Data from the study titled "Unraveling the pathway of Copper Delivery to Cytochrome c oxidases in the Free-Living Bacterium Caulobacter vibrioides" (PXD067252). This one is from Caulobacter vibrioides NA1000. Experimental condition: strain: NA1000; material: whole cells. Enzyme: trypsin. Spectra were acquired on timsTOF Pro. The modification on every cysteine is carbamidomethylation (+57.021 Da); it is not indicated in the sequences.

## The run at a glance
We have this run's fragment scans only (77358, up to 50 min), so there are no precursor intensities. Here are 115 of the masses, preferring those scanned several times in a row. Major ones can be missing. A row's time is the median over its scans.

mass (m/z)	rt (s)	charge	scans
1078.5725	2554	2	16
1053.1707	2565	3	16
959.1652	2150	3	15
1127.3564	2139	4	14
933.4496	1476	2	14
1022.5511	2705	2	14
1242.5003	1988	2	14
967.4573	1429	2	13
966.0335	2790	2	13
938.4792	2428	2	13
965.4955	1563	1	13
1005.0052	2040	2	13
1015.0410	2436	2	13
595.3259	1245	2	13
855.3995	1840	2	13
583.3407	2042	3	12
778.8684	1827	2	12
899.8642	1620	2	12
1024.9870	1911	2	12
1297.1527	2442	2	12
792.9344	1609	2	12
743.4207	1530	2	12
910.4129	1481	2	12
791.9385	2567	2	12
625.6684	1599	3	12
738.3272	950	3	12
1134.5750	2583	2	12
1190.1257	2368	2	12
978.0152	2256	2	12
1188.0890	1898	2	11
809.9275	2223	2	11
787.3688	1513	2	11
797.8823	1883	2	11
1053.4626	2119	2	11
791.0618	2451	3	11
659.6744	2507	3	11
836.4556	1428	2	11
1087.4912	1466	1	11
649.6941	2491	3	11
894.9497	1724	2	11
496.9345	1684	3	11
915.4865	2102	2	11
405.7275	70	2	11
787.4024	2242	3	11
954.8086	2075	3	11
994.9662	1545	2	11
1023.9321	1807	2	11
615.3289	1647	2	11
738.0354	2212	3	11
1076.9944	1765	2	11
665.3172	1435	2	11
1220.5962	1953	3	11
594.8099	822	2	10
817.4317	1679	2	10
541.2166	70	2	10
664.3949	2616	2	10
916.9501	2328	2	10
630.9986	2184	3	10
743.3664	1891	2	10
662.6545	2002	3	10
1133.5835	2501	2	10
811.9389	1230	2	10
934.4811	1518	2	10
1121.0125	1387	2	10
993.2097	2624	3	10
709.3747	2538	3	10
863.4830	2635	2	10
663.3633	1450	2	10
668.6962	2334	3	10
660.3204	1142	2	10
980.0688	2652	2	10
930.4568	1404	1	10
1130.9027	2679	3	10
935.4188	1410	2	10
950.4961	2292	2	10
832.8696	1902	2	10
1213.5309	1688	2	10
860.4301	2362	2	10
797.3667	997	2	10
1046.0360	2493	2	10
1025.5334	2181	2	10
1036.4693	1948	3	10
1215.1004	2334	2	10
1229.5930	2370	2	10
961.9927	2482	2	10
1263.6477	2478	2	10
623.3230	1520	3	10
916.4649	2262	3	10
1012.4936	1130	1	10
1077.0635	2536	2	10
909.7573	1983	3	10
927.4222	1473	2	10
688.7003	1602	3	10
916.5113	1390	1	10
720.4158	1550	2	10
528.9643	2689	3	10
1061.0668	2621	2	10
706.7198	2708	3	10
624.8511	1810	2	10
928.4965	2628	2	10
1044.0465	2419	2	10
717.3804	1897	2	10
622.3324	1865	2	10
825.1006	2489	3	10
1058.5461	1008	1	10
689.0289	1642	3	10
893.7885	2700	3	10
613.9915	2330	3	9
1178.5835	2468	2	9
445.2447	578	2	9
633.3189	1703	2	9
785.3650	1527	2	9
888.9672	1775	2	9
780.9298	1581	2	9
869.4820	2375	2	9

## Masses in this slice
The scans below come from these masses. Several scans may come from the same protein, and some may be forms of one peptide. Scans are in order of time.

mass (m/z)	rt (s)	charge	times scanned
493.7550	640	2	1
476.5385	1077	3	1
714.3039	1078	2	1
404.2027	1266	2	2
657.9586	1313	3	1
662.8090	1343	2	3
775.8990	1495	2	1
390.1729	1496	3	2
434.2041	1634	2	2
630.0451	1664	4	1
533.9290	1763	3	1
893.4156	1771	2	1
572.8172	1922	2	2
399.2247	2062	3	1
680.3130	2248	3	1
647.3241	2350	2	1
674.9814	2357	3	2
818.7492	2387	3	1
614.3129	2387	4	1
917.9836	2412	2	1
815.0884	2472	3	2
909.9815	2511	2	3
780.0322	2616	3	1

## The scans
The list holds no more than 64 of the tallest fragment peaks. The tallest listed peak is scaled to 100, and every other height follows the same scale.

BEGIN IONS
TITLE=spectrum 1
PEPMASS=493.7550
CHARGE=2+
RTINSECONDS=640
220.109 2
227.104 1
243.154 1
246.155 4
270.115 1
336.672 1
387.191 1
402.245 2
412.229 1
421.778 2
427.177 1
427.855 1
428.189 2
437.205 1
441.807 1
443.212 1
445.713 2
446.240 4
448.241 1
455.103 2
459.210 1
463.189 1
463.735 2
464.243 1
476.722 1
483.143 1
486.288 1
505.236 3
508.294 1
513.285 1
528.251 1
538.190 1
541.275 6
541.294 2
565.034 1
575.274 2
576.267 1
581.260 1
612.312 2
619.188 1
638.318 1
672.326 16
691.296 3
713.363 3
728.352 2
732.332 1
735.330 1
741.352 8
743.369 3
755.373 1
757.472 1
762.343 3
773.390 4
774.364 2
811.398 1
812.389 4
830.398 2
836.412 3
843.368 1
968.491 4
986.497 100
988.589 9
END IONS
Call: GRTPEAEAR (0.99)
From: Bifunctional regulator KidO (kidO, A0A0H3CDS3)
Labelled peaks: y2 at 246.16, y6^2 at 336.67, y7^2 at 387.19, b4 at 412.23, y4 at 446.24, b5 at 541.28, y5 at 575.27, b6 at 612.31, y6 at 672.33, b7 at 741.35, y7-H2O at 755.37, y7 at 773.39, b8 at 812.39, parent at 986.50

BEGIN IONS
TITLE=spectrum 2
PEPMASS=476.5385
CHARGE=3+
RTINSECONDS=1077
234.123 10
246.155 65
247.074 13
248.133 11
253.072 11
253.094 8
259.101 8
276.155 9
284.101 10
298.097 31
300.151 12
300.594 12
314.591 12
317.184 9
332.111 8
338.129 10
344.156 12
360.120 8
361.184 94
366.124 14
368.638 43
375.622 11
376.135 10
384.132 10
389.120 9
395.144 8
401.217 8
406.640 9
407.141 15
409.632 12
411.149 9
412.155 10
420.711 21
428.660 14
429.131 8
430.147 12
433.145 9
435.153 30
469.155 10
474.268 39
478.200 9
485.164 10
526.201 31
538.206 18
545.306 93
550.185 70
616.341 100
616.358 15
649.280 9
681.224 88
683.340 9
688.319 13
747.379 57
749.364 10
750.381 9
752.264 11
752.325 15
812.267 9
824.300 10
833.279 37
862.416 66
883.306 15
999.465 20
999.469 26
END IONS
Call: MCHHDMAAIDAR (0.99)
From: Ubiquinol oxidase subunit 2 (qoxA, A0A0H3C994)
Labelled peaks: y2 at 246.16, DM internal at 247.07, HD internal at 253.09, CH internal at 298.10, b5-H2O^2 at 332.11, y3-NH3 at 344.16, y3 at 361.18, HDM internal at 384.13, b6^2 at 406.64, b3 at 429.13, b7-H2O^2 at 433.15, CHH internal at 435.15, y4 at 474.27, y5 at 545.31, CHHD internal at 550.19, y6 at 616.34, b5 at 681.22, y7 at 747.38, b6 at 812.27, y8 at 862.42, b7 at 883.31, y9 at 999.47

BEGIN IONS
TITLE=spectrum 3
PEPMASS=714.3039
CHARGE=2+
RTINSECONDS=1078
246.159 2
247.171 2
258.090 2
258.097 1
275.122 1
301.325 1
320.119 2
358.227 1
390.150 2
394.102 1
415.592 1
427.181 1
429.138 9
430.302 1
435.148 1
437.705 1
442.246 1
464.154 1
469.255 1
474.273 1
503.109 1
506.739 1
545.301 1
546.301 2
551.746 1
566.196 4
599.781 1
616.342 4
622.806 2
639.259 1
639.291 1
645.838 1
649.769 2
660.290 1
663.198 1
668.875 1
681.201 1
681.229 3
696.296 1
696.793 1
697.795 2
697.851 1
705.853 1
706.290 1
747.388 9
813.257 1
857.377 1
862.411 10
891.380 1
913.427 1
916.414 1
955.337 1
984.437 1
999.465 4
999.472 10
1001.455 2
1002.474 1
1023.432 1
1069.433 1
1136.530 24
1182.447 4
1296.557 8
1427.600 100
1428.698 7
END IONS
Same neutral mass as scan 2, in a different charge state and at about the same time. The peaks in common include that scan's b5, y2, y4, y5, y6, y7, y8 and y9.
Call: MCHHDMAAIDAR (0.99)
From: Ubiquinol oxidase subunit 2 (qoxA, A0A0H3C994)
Labelled peaks: y2 at 246.16, b3 at 429.14, y4 at 474.27, y5 at 545.30, b4 at 566.20, y6 at 616.34, b5 at 681.23, y7 at 747.39, y8 at 862.41, y9 at 999.47, y10 at 1136.53, b10 at 1182.45, y11 at 1296.56, parent at 1427.60

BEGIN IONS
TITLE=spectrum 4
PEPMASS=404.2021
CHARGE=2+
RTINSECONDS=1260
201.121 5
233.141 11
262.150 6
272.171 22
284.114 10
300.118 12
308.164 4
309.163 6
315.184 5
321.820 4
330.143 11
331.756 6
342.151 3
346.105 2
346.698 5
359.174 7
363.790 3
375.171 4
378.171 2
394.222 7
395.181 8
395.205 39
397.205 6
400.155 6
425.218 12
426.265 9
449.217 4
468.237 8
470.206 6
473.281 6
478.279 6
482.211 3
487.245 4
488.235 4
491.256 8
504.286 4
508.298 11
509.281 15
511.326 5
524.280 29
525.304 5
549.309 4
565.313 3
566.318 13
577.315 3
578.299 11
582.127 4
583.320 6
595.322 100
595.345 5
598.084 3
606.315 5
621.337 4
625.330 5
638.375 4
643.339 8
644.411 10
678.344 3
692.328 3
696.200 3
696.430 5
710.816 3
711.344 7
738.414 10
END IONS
Call: DPSLYGR (0.80)
From: Glutathionylspermidine synthase family (CCNA_02446, A0A0H3CAN6), if the peptide is right
Labelled peaks: b3 at 300.12, y3-NH3 at 378.17, y3 at 395.21, y4-NH3 at 491.26, y4 at 508.30, y5-H2O at 577.32, y5-NH3 at 578.30, y5 at 595.32

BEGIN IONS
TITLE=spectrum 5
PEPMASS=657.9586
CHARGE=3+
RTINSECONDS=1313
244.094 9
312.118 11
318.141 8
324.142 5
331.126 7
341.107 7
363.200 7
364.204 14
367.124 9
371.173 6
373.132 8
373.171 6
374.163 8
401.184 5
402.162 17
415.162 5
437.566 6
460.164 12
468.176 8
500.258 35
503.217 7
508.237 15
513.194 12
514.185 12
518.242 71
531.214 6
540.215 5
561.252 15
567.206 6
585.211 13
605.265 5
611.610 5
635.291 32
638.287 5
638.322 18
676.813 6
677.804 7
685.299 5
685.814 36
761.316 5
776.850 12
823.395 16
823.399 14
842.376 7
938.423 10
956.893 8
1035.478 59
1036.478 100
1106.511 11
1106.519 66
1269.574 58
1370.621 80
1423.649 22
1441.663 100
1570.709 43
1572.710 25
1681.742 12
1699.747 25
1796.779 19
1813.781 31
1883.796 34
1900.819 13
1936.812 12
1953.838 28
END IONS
Call: ASNEEATYAPDWHHSTR (0.99)
From: Ubiquinol oxidase subunit 2 (qoxA, A0A0H3C994)
Labelled peaks: NE internal at 244.09, WH internal at 324.14, SNE internal at 331.13, y3 at 363.20, NEE internal at 373.13, b4 at 402.16, SNEE internal at 460.16, y4 at 500.26, b5-H2O at 513.19, y8^2 at 518.24, b6-NH3 at 585.21, y15^3 at 605.27, y10^2 at 635.29, y11-H2O^2 at 676.81, y11^2 at 685.81, y13-H2O^2 at 776.85, y6 at 823.40, y7 at 938.42, y8 at 1035.48, y9 at 1106.51, y10 at 1269.57, y11 at 1370.62, y12-H2O at 1423.65, y12 at 1441.66, y13 at 1570.71, y14-H2O at 1681.74, y14 at 1699.75, y15 at 1813.78, y16-NH3 at 1883.80, y16 at 1900.82

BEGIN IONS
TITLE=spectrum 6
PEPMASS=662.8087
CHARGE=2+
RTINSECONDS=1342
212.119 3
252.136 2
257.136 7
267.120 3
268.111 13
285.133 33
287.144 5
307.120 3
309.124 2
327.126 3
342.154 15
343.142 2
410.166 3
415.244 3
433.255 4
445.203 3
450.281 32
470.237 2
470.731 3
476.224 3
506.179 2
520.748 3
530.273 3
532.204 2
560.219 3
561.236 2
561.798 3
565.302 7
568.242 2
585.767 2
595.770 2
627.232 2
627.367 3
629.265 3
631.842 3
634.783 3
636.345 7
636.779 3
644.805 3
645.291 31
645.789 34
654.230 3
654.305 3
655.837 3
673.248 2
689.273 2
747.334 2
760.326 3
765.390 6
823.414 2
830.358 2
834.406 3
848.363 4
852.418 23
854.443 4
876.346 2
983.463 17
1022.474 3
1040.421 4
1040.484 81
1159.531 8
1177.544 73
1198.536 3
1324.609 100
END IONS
Call: FHGMSEADFKR (0.99)
From: Ubiquinol oxidase subunit 2 (qoxA, A0A0H3C994)
Labelled peaks: a2 at 257.14, b2-H2O at 267.12, b2 at 285.13, b3 at 342.15, y3-NH3 at 433.26, y3 at 450.28, y9^2 at 520.75, b5 at 560.22, y4 at 565.30, y5 at 636.35, parent-NH3^2 at 654.31, b6 at 689.27, y6 at 765.39, y7-H2O at 834.41, y7 at 852.42, y8 at 983.46, y9-H2O at 1022.47, y9 at 1040.48, y10-H2O at 1159.53, y10 at 1177.54, parent at 1324.61

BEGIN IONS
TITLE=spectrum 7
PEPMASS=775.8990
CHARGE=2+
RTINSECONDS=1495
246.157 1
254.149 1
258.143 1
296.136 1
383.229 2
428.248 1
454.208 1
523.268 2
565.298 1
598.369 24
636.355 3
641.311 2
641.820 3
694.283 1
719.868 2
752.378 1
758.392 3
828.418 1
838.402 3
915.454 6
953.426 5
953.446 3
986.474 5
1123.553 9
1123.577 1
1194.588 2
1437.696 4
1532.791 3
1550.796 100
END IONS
Call: IGVSAHASDDPVGVAR (0.99)
From: Bifunctional regulator KidO (kidO, A0A0H3CDS3)
Labelled peaks: y2 at 246.16, PVG internal at 254.15, VSA internal at 258.14, SAH internal at 296.14, b5 at 428.25, y6 at 598.37, b7 at 636.36, y13^2 at 641.31, y8 at 828.42, b9 at 838.40, y9 at 915.45, b10 at 953.43, y10 at 986.47, y11 at 1123.55, y12 at 1194.59, y15 at 1437.70, parent at 1550.80

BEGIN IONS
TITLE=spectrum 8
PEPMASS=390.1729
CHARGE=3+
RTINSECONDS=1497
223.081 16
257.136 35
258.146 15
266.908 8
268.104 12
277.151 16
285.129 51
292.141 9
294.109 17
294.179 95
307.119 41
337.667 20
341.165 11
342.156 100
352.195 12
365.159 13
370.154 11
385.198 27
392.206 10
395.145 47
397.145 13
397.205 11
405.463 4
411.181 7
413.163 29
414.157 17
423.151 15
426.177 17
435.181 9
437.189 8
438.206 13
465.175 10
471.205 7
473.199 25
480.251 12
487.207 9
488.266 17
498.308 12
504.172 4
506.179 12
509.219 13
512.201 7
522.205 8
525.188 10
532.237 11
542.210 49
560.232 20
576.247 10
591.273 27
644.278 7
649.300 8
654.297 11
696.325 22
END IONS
Compared with scan 6, this peptide measures about 156.11 Da lighter. The peaks in common include that scan's b2, b3 and b5. Shifted by that mass: scan 6's y3 to 294.18 (y2 here), y5 to 480.25 (y4 here), y7 to 696.33 (y6 here).
Call: FHGMSEADFK (0.98)
From: Ubiquinol oxidase subunit 2 (qoxA, A0A0H3C994)
Labelled peaks: a2 at 257.14, y2-NH3 at 277.15, b2 at 285.13, y2 at 294.18, b3 at 342.16, HGMS internal at 413.16, b4 at 473.20, y4 at 480.25, a5 at 532.24, b5-H2O at 542.21, b5 at 560.23, y5-H2O at 591.27, y6 at 696.33

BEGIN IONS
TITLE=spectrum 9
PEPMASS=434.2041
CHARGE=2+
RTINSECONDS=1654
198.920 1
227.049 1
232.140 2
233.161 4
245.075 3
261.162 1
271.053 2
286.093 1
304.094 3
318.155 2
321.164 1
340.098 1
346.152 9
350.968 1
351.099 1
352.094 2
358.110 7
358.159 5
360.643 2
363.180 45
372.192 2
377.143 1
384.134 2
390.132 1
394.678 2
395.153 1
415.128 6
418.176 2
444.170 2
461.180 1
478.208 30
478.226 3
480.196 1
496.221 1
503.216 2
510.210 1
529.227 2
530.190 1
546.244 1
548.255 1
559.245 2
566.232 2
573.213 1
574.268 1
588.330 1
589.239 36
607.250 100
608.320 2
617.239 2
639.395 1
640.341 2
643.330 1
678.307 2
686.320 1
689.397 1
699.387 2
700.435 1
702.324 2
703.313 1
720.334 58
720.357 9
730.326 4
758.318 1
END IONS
Call: FLEDMGR (0.99)
From: Glutathionylspermidine synthase family (CCNA_02446, A0A0H3CAN6)
Labelled peaks: y2 at 232.14, ED internal at 245.08, b2 at 261.16, DMG internal at 304.09, y3-NH3 at 346.15, LED internal at 358.16, y3 at 363.18, b3-H2O at 372.19, y4-NH3 at 461.18, y4 at 478.21, y5-H2O at 589.24, y5 at 607.25, y6-H2O at 702.32, y6-NH3 at 703.31, y6 at 720.33

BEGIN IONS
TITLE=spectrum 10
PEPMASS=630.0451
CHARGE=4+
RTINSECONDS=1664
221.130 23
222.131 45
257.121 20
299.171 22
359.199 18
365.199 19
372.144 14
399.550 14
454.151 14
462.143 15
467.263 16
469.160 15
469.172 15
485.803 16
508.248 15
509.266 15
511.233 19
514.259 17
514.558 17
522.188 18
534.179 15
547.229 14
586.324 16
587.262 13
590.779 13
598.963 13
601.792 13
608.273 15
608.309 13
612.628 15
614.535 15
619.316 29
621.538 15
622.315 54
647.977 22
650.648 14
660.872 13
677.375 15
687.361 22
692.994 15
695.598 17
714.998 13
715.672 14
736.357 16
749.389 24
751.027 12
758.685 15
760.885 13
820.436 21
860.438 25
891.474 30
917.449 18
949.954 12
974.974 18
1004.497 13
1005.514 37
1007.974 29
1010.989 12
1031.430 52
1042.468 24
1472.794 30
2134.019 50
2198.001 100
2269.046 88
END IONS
Call: TFAGGADDYM[Oxidation]TKPFHKDEMIAR (0.90)
From: Cell cycle transcriptional regulator CtrA (ctrA, B8H358)
Labelled peaks: a2 at 221.13, y5 at 619.32, y10^2 at 622.32, y17^2 at 1042.47, y12 at 1472.79, y19 at 2198.00, y20 at 2269.05

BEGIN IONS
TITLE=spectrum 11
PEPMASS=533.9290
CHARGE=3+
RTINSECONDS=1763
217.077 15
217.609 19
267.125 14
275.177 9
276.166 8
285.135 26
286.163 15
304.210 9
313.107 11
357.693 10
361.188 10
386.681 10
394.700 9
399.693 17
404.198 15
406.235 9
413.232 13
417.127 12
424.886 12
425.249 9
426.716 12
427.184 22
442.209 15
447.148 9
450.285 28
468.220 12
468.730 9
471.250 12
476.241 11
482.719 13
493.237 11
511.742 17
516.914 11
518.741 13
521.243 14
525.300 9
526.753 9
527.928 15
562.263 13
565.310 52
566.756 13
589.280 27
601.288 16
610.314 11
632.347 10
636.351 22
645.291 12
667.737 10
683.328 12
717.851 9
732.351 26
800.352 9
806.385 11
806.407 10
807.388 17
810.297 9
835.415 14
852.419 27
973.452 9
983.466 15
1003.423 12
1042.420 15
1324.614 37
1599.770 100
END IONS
Relative to scan 6, this peptide measures about 275.16 Da heavier. Shared peaks include that scan's y3, y4, y5, y7 and y8.
Call: FKFHGMSEADFKR (0.99)
From: Ubiquinol oxidase subunit 2 (qoxA, A0A0H3C994)
Labelled peaks: b2 at 276.17, KFH internal at 413.23, y7^2 at 426.72, y11^3 at 442.21, y3 at 450.29, b8^2 at 482.72, y9-H2O^2 at 511.74, parent-H2O^3 at 527.93, y4 at 565.31, b10-H2O^2 at 566.76, y10^2 at 589.28, y5 at 636.35, y12-H2O^2 at 717.85, y7 at 852.42, y8 at 983.47, y11 at 1324.61, parent at 1599.77

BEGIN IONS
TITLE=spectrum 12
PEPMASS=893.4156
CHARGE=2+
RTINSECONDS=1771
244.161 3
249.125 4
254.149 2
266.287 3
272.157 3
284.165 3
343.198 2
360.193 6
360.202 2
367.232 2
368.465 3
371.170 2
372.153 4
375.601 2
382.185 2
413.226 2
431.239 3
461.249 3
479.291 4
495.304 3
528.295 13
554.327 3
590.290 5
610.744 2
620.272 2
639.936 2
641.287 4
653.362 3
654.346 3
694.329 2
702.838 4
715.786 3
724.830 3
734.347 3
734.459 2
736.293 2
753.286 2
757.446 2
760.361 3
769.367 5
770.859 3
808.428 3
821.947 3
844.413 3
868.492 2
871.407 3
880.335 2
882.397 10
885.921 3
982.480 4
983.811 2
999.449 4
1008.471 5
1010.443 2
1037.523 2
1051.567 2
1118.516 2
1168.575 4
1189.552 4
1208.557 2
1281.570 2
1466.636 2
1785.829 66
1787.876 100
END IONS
Call: TFAGGADDYMTKPFHK (0.90)
From: Cell cycle transcriptional regulator CtrA (ctrA, B8H358)
Labelled peaks: b2 at 249.13, y3 at 431.24, y4 at 528.30, b7 at 620.27, y13-H2O^2 at 724.83, y6 at 757.45, y14-H2O^2 at 760.36, y14^2 at 769.37, b9-H2O at 880.34, y10 at 1281.57, parent at 1785.83

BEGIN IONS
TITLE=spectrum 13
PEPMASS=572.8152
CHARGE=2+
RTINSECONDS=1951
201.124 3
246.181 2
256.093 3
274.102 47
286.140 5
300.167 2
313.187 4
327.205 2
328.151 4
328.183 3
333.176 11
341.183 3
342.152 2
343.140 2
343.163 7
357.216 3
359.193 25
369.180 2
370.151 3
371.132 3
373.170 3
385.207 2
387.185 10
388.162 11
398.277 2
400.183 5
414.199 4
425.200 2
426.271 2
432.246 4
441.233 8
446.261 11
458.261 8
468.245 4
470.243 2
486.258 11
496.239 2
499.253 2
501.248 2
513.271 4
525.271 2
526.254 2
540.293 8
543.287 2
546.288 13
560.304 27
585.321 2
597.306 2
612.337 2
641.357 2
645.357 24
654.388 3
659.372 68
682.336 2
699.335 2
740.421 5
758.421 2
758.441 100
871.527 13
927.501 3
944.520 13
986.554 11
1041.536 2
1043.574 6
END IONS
Call: TGDIVVNLDAK (0.99)
From: Cell cycle transcriptional regulator CtrA (ctrA, B8H358)
Labelled peaks: y2-NH3 at 201.12, b3-H2O at 256.09, b3 at 274.10, GDI internal at 286.14, VVN internal at 313.19, VNL internal at 327.21, y3 at 333.18, NLD internal at 343.16, a4 at 359.19, b4-H2O at 369.18, GDIV internal at 385.21, b4 at 387.19, NLDA internal at 414.20, IVVN internal at 426.27, y4 at 446.26, a5 at 458.26, b5-H2O at 468.25, b5 at 486.26, y5 at 560.30, b6 at 585.32, y6-H2O at 641.36, y6 at 659.37, b7-NH3 at 682.34, y7-H2O at 740.42, y7 at 758.44, y8 at 871.53, y9 at 986.55, y10 at 1043.57

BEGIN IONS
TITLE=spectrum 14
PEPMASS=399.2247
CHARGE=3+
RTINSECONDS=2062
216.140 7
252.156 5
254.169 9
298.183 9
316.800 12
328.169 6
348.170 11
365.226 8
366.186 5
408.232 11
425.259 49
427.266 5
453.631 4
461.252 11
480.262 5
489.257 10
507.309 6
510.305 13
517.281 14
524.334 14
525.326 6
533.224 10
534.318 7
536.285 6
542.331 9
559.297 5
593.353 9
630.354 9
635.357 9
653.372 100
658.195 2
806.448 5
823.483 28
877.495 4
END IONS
Call: IAGMGIEVHLR (0.90)
From: Bifunctional regulator KidO (kidO, A0A0H3CDS3)
Labelled peaks: y3-NH3 at 408.23, y3 at 425.26, y4-NH3 at 507.31, y4 at 524.33, y5-H2O at 635.36, y5 at 653.37, y7-NH3 at 806.45, y7 at 823.48

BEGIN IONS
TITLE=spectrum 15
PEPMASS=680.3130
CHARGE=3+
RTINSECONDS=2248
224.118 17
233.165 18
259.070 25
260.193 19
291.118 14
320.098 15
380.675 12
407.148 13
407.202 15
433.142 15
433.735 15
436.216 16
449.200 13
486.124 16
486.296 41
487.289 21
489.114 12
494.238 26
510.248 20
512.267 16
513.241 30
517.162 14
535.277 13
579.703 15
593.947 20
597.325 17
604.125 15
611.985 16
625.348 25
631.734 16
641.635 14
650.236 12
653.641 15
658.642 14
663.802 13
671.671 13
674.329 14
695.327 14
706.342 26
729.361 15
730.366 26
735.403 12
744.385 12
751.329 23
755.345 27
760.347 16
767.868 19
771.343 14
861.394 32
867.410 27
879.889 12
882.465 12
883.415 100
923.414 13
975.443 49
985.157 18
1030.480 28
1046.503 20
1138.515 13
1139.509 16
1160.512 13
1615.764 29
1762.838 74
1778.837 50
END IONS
Call: EM[Oxidation]FLNHLYGGMDEPELK (0.99)
From: Cell cycle transcriptional regulator CtrA (ctrA, B8H358)
Labelled peaks: b2-H2O at 259.07, y2 at 260.19, y4 at 486.30, y5-H2O at 597.33, y6 at 730.37, y7 at 861.39, b7-H2O at 883.42, y9 at 975.44, y10 at 1138.52, y10 M+1 at 1139.51, b10-H2O at 1160.51, y14 at 1615.76, y15 at 1762.84

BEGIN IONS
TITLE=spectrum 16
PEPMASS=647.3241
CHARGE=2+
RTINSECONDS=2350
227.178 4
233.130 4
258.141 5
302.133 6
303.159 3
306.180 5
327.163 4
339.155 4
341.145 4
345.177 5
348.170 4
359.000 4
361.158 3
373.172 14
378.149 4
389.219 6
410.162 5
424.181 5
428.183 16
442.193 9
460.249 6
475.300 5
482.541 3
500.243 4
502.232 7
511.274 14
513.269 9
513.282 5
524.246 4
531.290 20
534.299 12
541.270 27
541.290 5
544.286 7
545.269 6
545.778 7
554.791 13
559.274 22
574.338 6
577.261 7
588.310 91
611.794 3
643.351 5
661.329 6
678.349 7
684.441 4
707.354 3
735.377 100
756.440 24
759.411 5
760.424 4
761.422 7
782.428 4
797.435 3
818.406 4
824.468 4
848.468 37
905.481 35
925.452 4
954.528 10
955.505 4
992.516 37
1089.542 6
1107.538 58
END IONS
Call: SVDSGLFGAAVDR (0.99)
From: Ubiquinol oxidase subunit 2 (qoxA, A0A0H3C994)
Labelled peaks: b3 at 302.13, DSGL internal at 373.17, y3 at 389.22, b5-H2O at 428.18, y4 at 460.25, y5-H2O at 513.28, y5 at 531.29, b6-H2O at 541.27, y11-H2O^2 at 545.27, b6 at 559.27, y6 at 588.31, y7 at 735.38, y8 at 848.47, y9 at 905.48, y10 at 992.52, y11-H2O at 1089.54, y11 at 1107.54

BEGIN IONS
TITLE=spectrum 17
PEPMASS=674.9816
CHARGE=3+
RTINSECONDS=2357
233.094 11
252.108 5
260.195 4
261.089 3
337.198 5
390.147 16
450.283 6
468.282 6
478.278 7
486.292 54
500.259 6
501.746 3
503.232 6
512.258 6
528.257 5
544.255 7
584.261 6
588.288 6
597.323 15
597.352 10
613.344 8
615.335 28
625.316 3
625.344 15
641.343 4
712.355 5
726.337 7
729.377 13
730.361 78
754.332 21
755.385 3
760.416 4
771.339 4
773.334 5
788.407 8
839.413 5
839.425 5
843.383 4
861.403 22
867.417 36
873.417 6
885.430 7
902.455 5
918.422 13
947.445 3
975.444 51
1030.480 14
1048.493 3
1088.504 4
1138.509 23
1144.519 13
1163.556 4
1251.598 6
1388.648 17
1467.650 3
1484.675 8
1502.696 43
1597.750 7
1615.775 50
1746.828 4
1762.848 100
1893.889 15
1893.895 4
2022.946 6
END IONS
Relative to scan 15, this peptide measures about 15.99 Da lighter. Recurring here: that scan's y2, y4, y6, y7, y9, y10, y14 and y15.
Call: EMFLNHLYGGMDEPELK (0.99)
From: Cell cycle transcriptional regulator CtrA (ctrA, B8H358)
Labelled peaks: a2 at 233.09, NH internal at 252.11, y2 at 260.20, b2 at 261.09, b3-H2O at 390.15, y4-H2O at 468.28, LNHL internal at 478.28, y4 at 486.29, b4-H2O at 503.23, FLNH internal at 512.26, NHLY internal at 528.26, b9-H2O^2 at 544.26, y15^3 at 588.29, y5-H2O at 597.32, y5 at 615.34, y6-H2O at 712.36, y6 at 730.36, b6-H2O at 754.33, y7 at 861.40, b7-H2O at 867.42, y15-NH3^2 at 873.42, b7 at 885.43, y8 at 918.42, y16^2 at 947.45, y9 at 975.44, b8-H2O at 1030.48, b8 at 1048.49, y10 at 1138.51, b10-H2O at 1144.52, y11 at 1251.60, y12 at 1388.65, y13-H2O at 1484.68, y13 at 1502.70, y14 at 1615.78, y15 at 1762.85, y16 at 1893.89

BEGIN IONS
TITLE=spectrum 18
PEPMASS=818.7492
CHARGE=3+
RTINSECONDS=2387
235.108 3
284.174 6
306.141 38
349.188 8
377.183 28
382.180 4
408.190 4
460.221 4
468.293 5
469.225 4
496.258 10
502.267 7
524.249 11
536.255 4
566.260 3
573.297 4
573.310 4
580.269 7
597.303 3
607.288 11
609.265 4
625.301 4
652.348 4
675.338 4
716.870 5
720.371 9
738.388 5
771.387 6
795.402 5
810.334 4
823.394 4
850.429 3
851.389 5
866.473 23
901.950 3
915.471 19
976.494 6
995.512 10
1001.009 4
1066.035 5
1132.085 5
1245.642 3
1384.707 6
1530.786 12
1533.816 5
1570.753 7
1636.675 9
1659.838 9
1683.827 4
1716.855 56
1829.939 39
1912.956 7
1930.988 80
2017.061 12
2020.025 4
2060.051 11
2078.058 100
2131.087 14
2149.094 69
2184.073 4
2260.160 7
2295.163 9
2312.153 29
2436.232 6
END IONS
Call: AAYAFTLGEVEGHLEPATEALHK (0.99)
From: Glutathionylspermidine synthase family (CCNA_02446, A0A0H3CAN6)
Labelled peaks: AY internal at 235.11, y2 at 284.17, b3 at 306.14, a4 at 349.19, b4 at 377.18, y4 at 468.29, a5 at 496.26, b5 at 524.25, a6 at 597.30, b6-H2O at 607.29, b6 at 625.30, b7-H2O at 720.37, b7 at 738.39, y21^3 at 771.39, b8 at 795.40, y16-NH3^2 at 850.43, y8 at 866.47, y17^2 at 915.47, y9 at 995.51, y20-H2O^2 at 1066.04, y11 at 1245.64, y14 at 1530.79, b15-H2O at 1570.75, y15 at 1659.84, y16 at 1716.86, y17 at 1829.94, y18-H2O at 1912.96, y18 at 1930.99, y19-H2O at 2060.05, y19 at 2078.06, y20-H2O at 2131.09, y20 at 2149.09, y21 at 2312.15

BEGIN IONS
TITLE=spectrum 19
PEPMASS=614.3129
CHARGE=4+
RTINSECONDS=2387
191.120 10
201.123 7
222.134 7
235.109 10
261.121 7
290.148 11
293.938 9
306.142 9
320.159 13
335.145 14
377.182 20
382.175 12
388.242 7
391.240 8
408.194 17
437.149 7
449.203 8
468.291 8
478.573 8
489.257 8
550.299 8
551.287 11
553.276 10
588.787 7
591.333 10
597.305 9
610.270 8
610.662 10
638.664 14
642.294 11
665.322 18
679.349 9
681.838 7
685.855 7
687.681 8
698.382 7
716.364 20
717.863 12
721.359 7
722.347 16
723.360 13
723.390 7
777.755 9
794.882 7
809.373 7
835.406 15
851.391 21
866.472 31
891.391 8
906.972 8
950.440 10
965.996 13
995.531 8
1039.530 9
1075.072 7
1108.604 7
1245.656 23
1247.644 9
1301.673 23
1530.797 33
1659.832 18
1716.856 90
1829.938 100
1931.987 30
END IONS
The same neutral mass as scan 18, at another charge and at about the same time. The peaks in common include scan 18's b4, y4, y8, y11, y14, y15, y16 and y17.
Call: AAYAFTLGEVEGHLEPATEALHK (0.99)
From: Glutathionylspermidine synthase family (CCNA_02446, A0A0H3CAN6)
Labelled peaks: AY internal at 235.11, b3 at 306.14, AFT internal at 320.16, b4 at 377.18, YAF internal at 382.18, y4 at 468.29, y9-H2O^2 at 489.26, y6 at 698.38, y13^2 at 716.36, b14-H2O^2 at 721.36, b15^2 at 794.88, y8 at 866.47, y18^2 at 966.00, y19^2 at 1039.53, y10 at 1108.60, y11 at 1245.66, y14 at 1530.80, y15 at 1659.83, y16 at 1716.86, y17 at 1829.94

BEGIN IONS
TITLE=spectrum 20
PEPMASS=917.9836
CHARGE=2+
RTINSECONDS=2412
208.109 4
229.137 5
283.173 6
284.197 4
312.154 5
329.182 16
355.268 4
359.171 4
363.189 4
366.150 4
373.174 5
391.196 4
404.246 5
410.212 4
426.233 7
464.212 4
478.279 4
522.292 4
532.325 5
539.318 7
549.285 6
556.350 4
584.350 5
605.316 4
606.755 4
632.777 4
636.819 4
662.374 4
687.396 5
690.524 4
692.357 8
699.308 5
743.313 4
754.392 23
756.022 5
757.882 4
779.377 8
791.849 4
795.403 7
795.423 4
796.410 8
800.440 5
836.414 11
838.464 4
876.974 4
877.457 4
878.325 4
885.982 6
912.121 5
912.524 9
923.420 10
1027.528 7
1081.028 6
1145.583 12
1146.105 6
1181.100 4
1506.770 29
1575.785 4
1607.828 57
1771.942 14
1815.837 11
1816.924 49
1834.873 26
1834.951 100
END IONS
Call: INTPIM[Oxidation]ILSGSSEIDTK (0.99)
From: Cell cycle transcriptional regulator CtrA (ctrA, B8H358)
Labelled peaks: b3-NH3 at 312.15, b3 at 329.18, y3 at 363.19, b4 at 426.23, b5-NH3 at 522.29, b5 at 539.32, PIM[Oxidation]IL internal at 584.35, y5 at 605.32, y6 at 692.36, y7 at 779.38, y15-H2O^2 at 795.40, y8 at 836.41, parent-CH4SO^2 at 885.98, b8 at 912.52, y9 at 923.42, y14 at 1506.77, y15 at 1607.83, parent at 1834.95

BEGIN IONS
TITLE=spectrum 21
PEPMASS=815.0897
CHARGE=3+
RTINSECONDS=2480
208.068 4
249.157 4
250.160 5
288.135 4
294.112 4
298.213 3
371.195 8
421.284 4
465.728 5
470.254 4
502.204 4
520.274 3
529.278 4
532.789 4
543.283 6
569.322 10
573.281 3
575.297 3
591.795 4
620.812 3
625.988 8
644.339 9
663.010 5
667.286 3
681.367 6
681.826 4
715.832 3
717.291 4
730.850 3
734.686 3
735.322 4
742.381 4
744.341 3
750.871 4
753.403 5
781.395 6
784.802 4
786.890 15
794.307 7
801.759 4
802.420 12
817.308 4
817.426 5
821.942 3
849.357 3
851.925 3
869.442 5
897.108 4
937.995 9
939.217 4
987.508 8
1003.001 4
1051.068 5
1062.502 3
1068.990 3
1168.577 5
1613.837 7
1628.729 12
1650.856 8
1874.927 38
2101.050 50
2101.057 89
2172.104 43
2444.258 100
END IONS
Call: ADAIVVHSPAELFGPHGAALWER (0.90)
From: Bifunctional regulator KidO (kidO, A0A0H3CDS3)
Labelled peaks: b4 at 371.20, b5 at 470.25, b6 at 569.32, y11^2 at 620.81, y7 at 802.42, y16^2 at 869.44, y18^2 at 987.51, y15 at 1650.86, y17 at 1874.93

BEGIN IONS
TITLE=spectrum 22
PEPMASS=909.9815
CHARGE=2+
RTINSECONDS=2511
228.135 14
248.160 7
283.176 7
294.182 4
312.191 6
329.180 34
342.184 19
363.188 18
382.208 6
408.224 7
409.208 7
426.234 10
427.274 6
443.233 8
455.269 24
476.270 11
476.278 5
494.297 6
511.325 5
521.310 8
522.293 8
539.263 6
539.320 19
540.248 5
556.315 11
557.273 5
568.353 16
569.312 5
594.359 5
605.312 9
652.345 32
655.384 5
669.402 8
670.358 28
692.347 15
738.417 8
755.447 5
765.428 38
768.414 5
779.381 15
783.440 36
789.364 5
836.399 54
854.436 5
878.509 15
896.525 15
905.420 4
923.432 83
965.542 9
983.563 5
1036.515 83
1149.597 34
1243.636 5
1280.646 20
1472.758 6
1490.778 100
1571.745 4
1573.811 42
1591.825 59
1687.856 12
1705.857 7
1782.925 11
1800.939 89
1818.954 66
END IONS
Relative to scan 20, the neutral mass is about 16.00 Da lighter. Recurring here: scan 20's b4, b5, y3, y5, y6, y7, y8 and y9. Shifted by that mass: that scan's b8 to 896.53, y14 to 1490.78, y15 to 1591.83.
Call: INTPIMILSGSSEIDTK (0.99)
From: Cell cycle transcriptional regulator CtrA (ctrA, B8H358)
Labelled peaks: b2 at 228.14, y2 at 248.16, TPI-H2O internal at 294.18, TPI internal at 312.19, b3 at 329.18, PIM internal at 342.18, y3 at 363.19, b4-H2O at 408.22, b4-NH3 at 409.21, b4 at 426.23, TPIM internal at 443.23, PIMI internal at 455.27, y4 at 476.27, a5 at 511.33, b5-H2O at 521.31, b5-NH3 at 522.29, b5 at 539.32, PIMIL internal at 568.35, y5 at 605.31, b6-H2O at 652.35, PIMILS internal at 655.38, b6 at 670.36, y6 at 692.35, a7 at 755.45, b7-H2O at 765.43, y7 at 779.38, b7 at 783.44, y8 at 836.40, b8-H2O at 878.51, b8 at 896.53, y9-H2O at 905.42, y9 at 923.43, b9-H2O at 965.54, b9 at 983.56, y10 at 1036.52, y11 at 1149.60, y12 at 1280.65, y14-H2O at 1472.76, y14 at 1490.78, y15-H2O at 1573.81, y15 at 1591.83, y16-H2O at 1687.86, y16 at 1705.86, parent at 1818.95

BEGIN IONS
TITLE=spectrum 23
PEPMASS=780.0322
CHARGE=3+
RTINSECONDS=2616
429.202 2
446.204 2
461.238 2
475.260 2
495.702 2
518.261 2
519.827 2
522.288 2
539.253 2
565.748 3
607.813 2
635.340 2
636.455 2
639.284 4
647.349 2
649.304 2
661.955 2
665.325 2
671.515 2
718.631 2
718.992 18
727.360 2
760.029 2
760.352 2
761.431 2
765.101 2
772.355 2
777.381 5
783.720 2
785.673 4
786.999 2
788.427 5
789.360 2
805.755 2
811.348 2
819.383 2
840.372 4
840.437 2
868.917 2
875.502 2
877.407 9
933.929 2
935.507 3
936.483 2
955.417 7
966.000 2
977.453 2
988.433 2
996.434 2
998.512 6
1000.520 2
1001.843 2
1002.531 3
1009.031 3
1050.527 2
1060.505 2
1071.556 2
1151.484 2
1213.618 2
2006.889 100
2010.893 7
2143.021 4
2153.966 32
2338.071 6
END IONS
Call: no confident match

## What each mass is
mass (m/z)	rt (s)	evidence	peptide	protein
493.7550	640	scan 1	GRTPEAEAR	kidO
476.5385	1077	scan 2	MCHHDMAAIDAR	qoxA
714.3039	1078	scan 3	MCHHDMAAIDAR	qoxA
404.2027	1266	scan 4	DPSLYGR (uncertain)	Glutathionylspermidine synthase family (A0A0H3CAN6), if the peptide is right
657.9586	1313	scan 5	ASNEEATYAPDWHHSTR	qoxA
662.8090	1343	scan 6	FHGMSEADFKR	qoxA
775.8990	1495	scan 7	IGVSAHASDDPVGVAR	kidO
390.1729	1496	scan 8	FHGMSEADFK	qoxA
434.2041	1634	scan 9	FLEDMGR	Glutathionylspermidine synthase family (A0A0H3CAN6)
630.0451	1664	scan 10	TFAGGADDYM[Oxidation]TKPFHKDEMIAR	ctrA
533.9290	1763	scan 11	FKFHGMSEADFKR	qoxA
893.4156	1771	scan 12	TFAGGADDYMTKPFHK	ctrA
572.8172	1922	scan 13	TGDIVVNLDAK	ctrA
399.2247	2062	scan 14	IAGMGIEVHLR	kidO
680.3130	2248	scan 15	EM[Oxidation]FLNHLYGGMDEPELK	ctrA
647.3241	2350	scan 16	SVDSGLFGAAVDR	qoxA
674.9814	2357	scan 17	EMFLNHLYGGMDEPELK	ctrA
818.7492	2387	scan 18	AAYAFTLGEVEGHLEPATEALHK	Glutathionylspermidine synthase family (A0A0H3CAN6)
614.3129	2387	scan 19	AAYAFTLGEVEGHLEPATEALHK	Glutathionylspermidine synthase family (A0A0H3CAN6)
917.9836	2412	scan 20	INTPIM[Oxidation]ILSGSSEIDTK	ctrA
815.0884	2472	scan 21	ADAIVVHSPAELFGPHGAALWER	kidO
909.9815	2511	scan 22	INTPIMILSGSSEIDTK	ctrA
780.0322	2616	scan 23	unassigned	-

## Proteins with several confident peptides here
- Scans 1, 7, 14 and 21: 4 peptides of Bifunctional regulator KidO (kidO, A0A0H3CDS3). These scans cover residues 27-35, 104-126, 139-154 and 181-191 of its 292 residues.
- Scans 2, 3, 5, 6, 8, 11 and 16: 6 peptides of Ubiquinol oxidase subunit 2 (qoxA, A0A0H3C994). These scans cover residues 75-91, 232-244, 278-290 and 297-308 of its 353 residues.
- Scans 9, 18 and 19: 2 peptides of Glutathionylspermidine synthase family (CCNA_02446, A0A0H3CAN6). These scans cover residues 36-58 and 190-196 of its 387 residues. Scan 4 may belong here too.
- Scans 10, 12, 13, 15, 17, 20 and 22: 5 peptides of Cell cycle transcriptional regulator CtrA (ctrA, B8H358). These scans cover residues 71-87, 90-111, 129-139 and 172-188 of its 231 residues.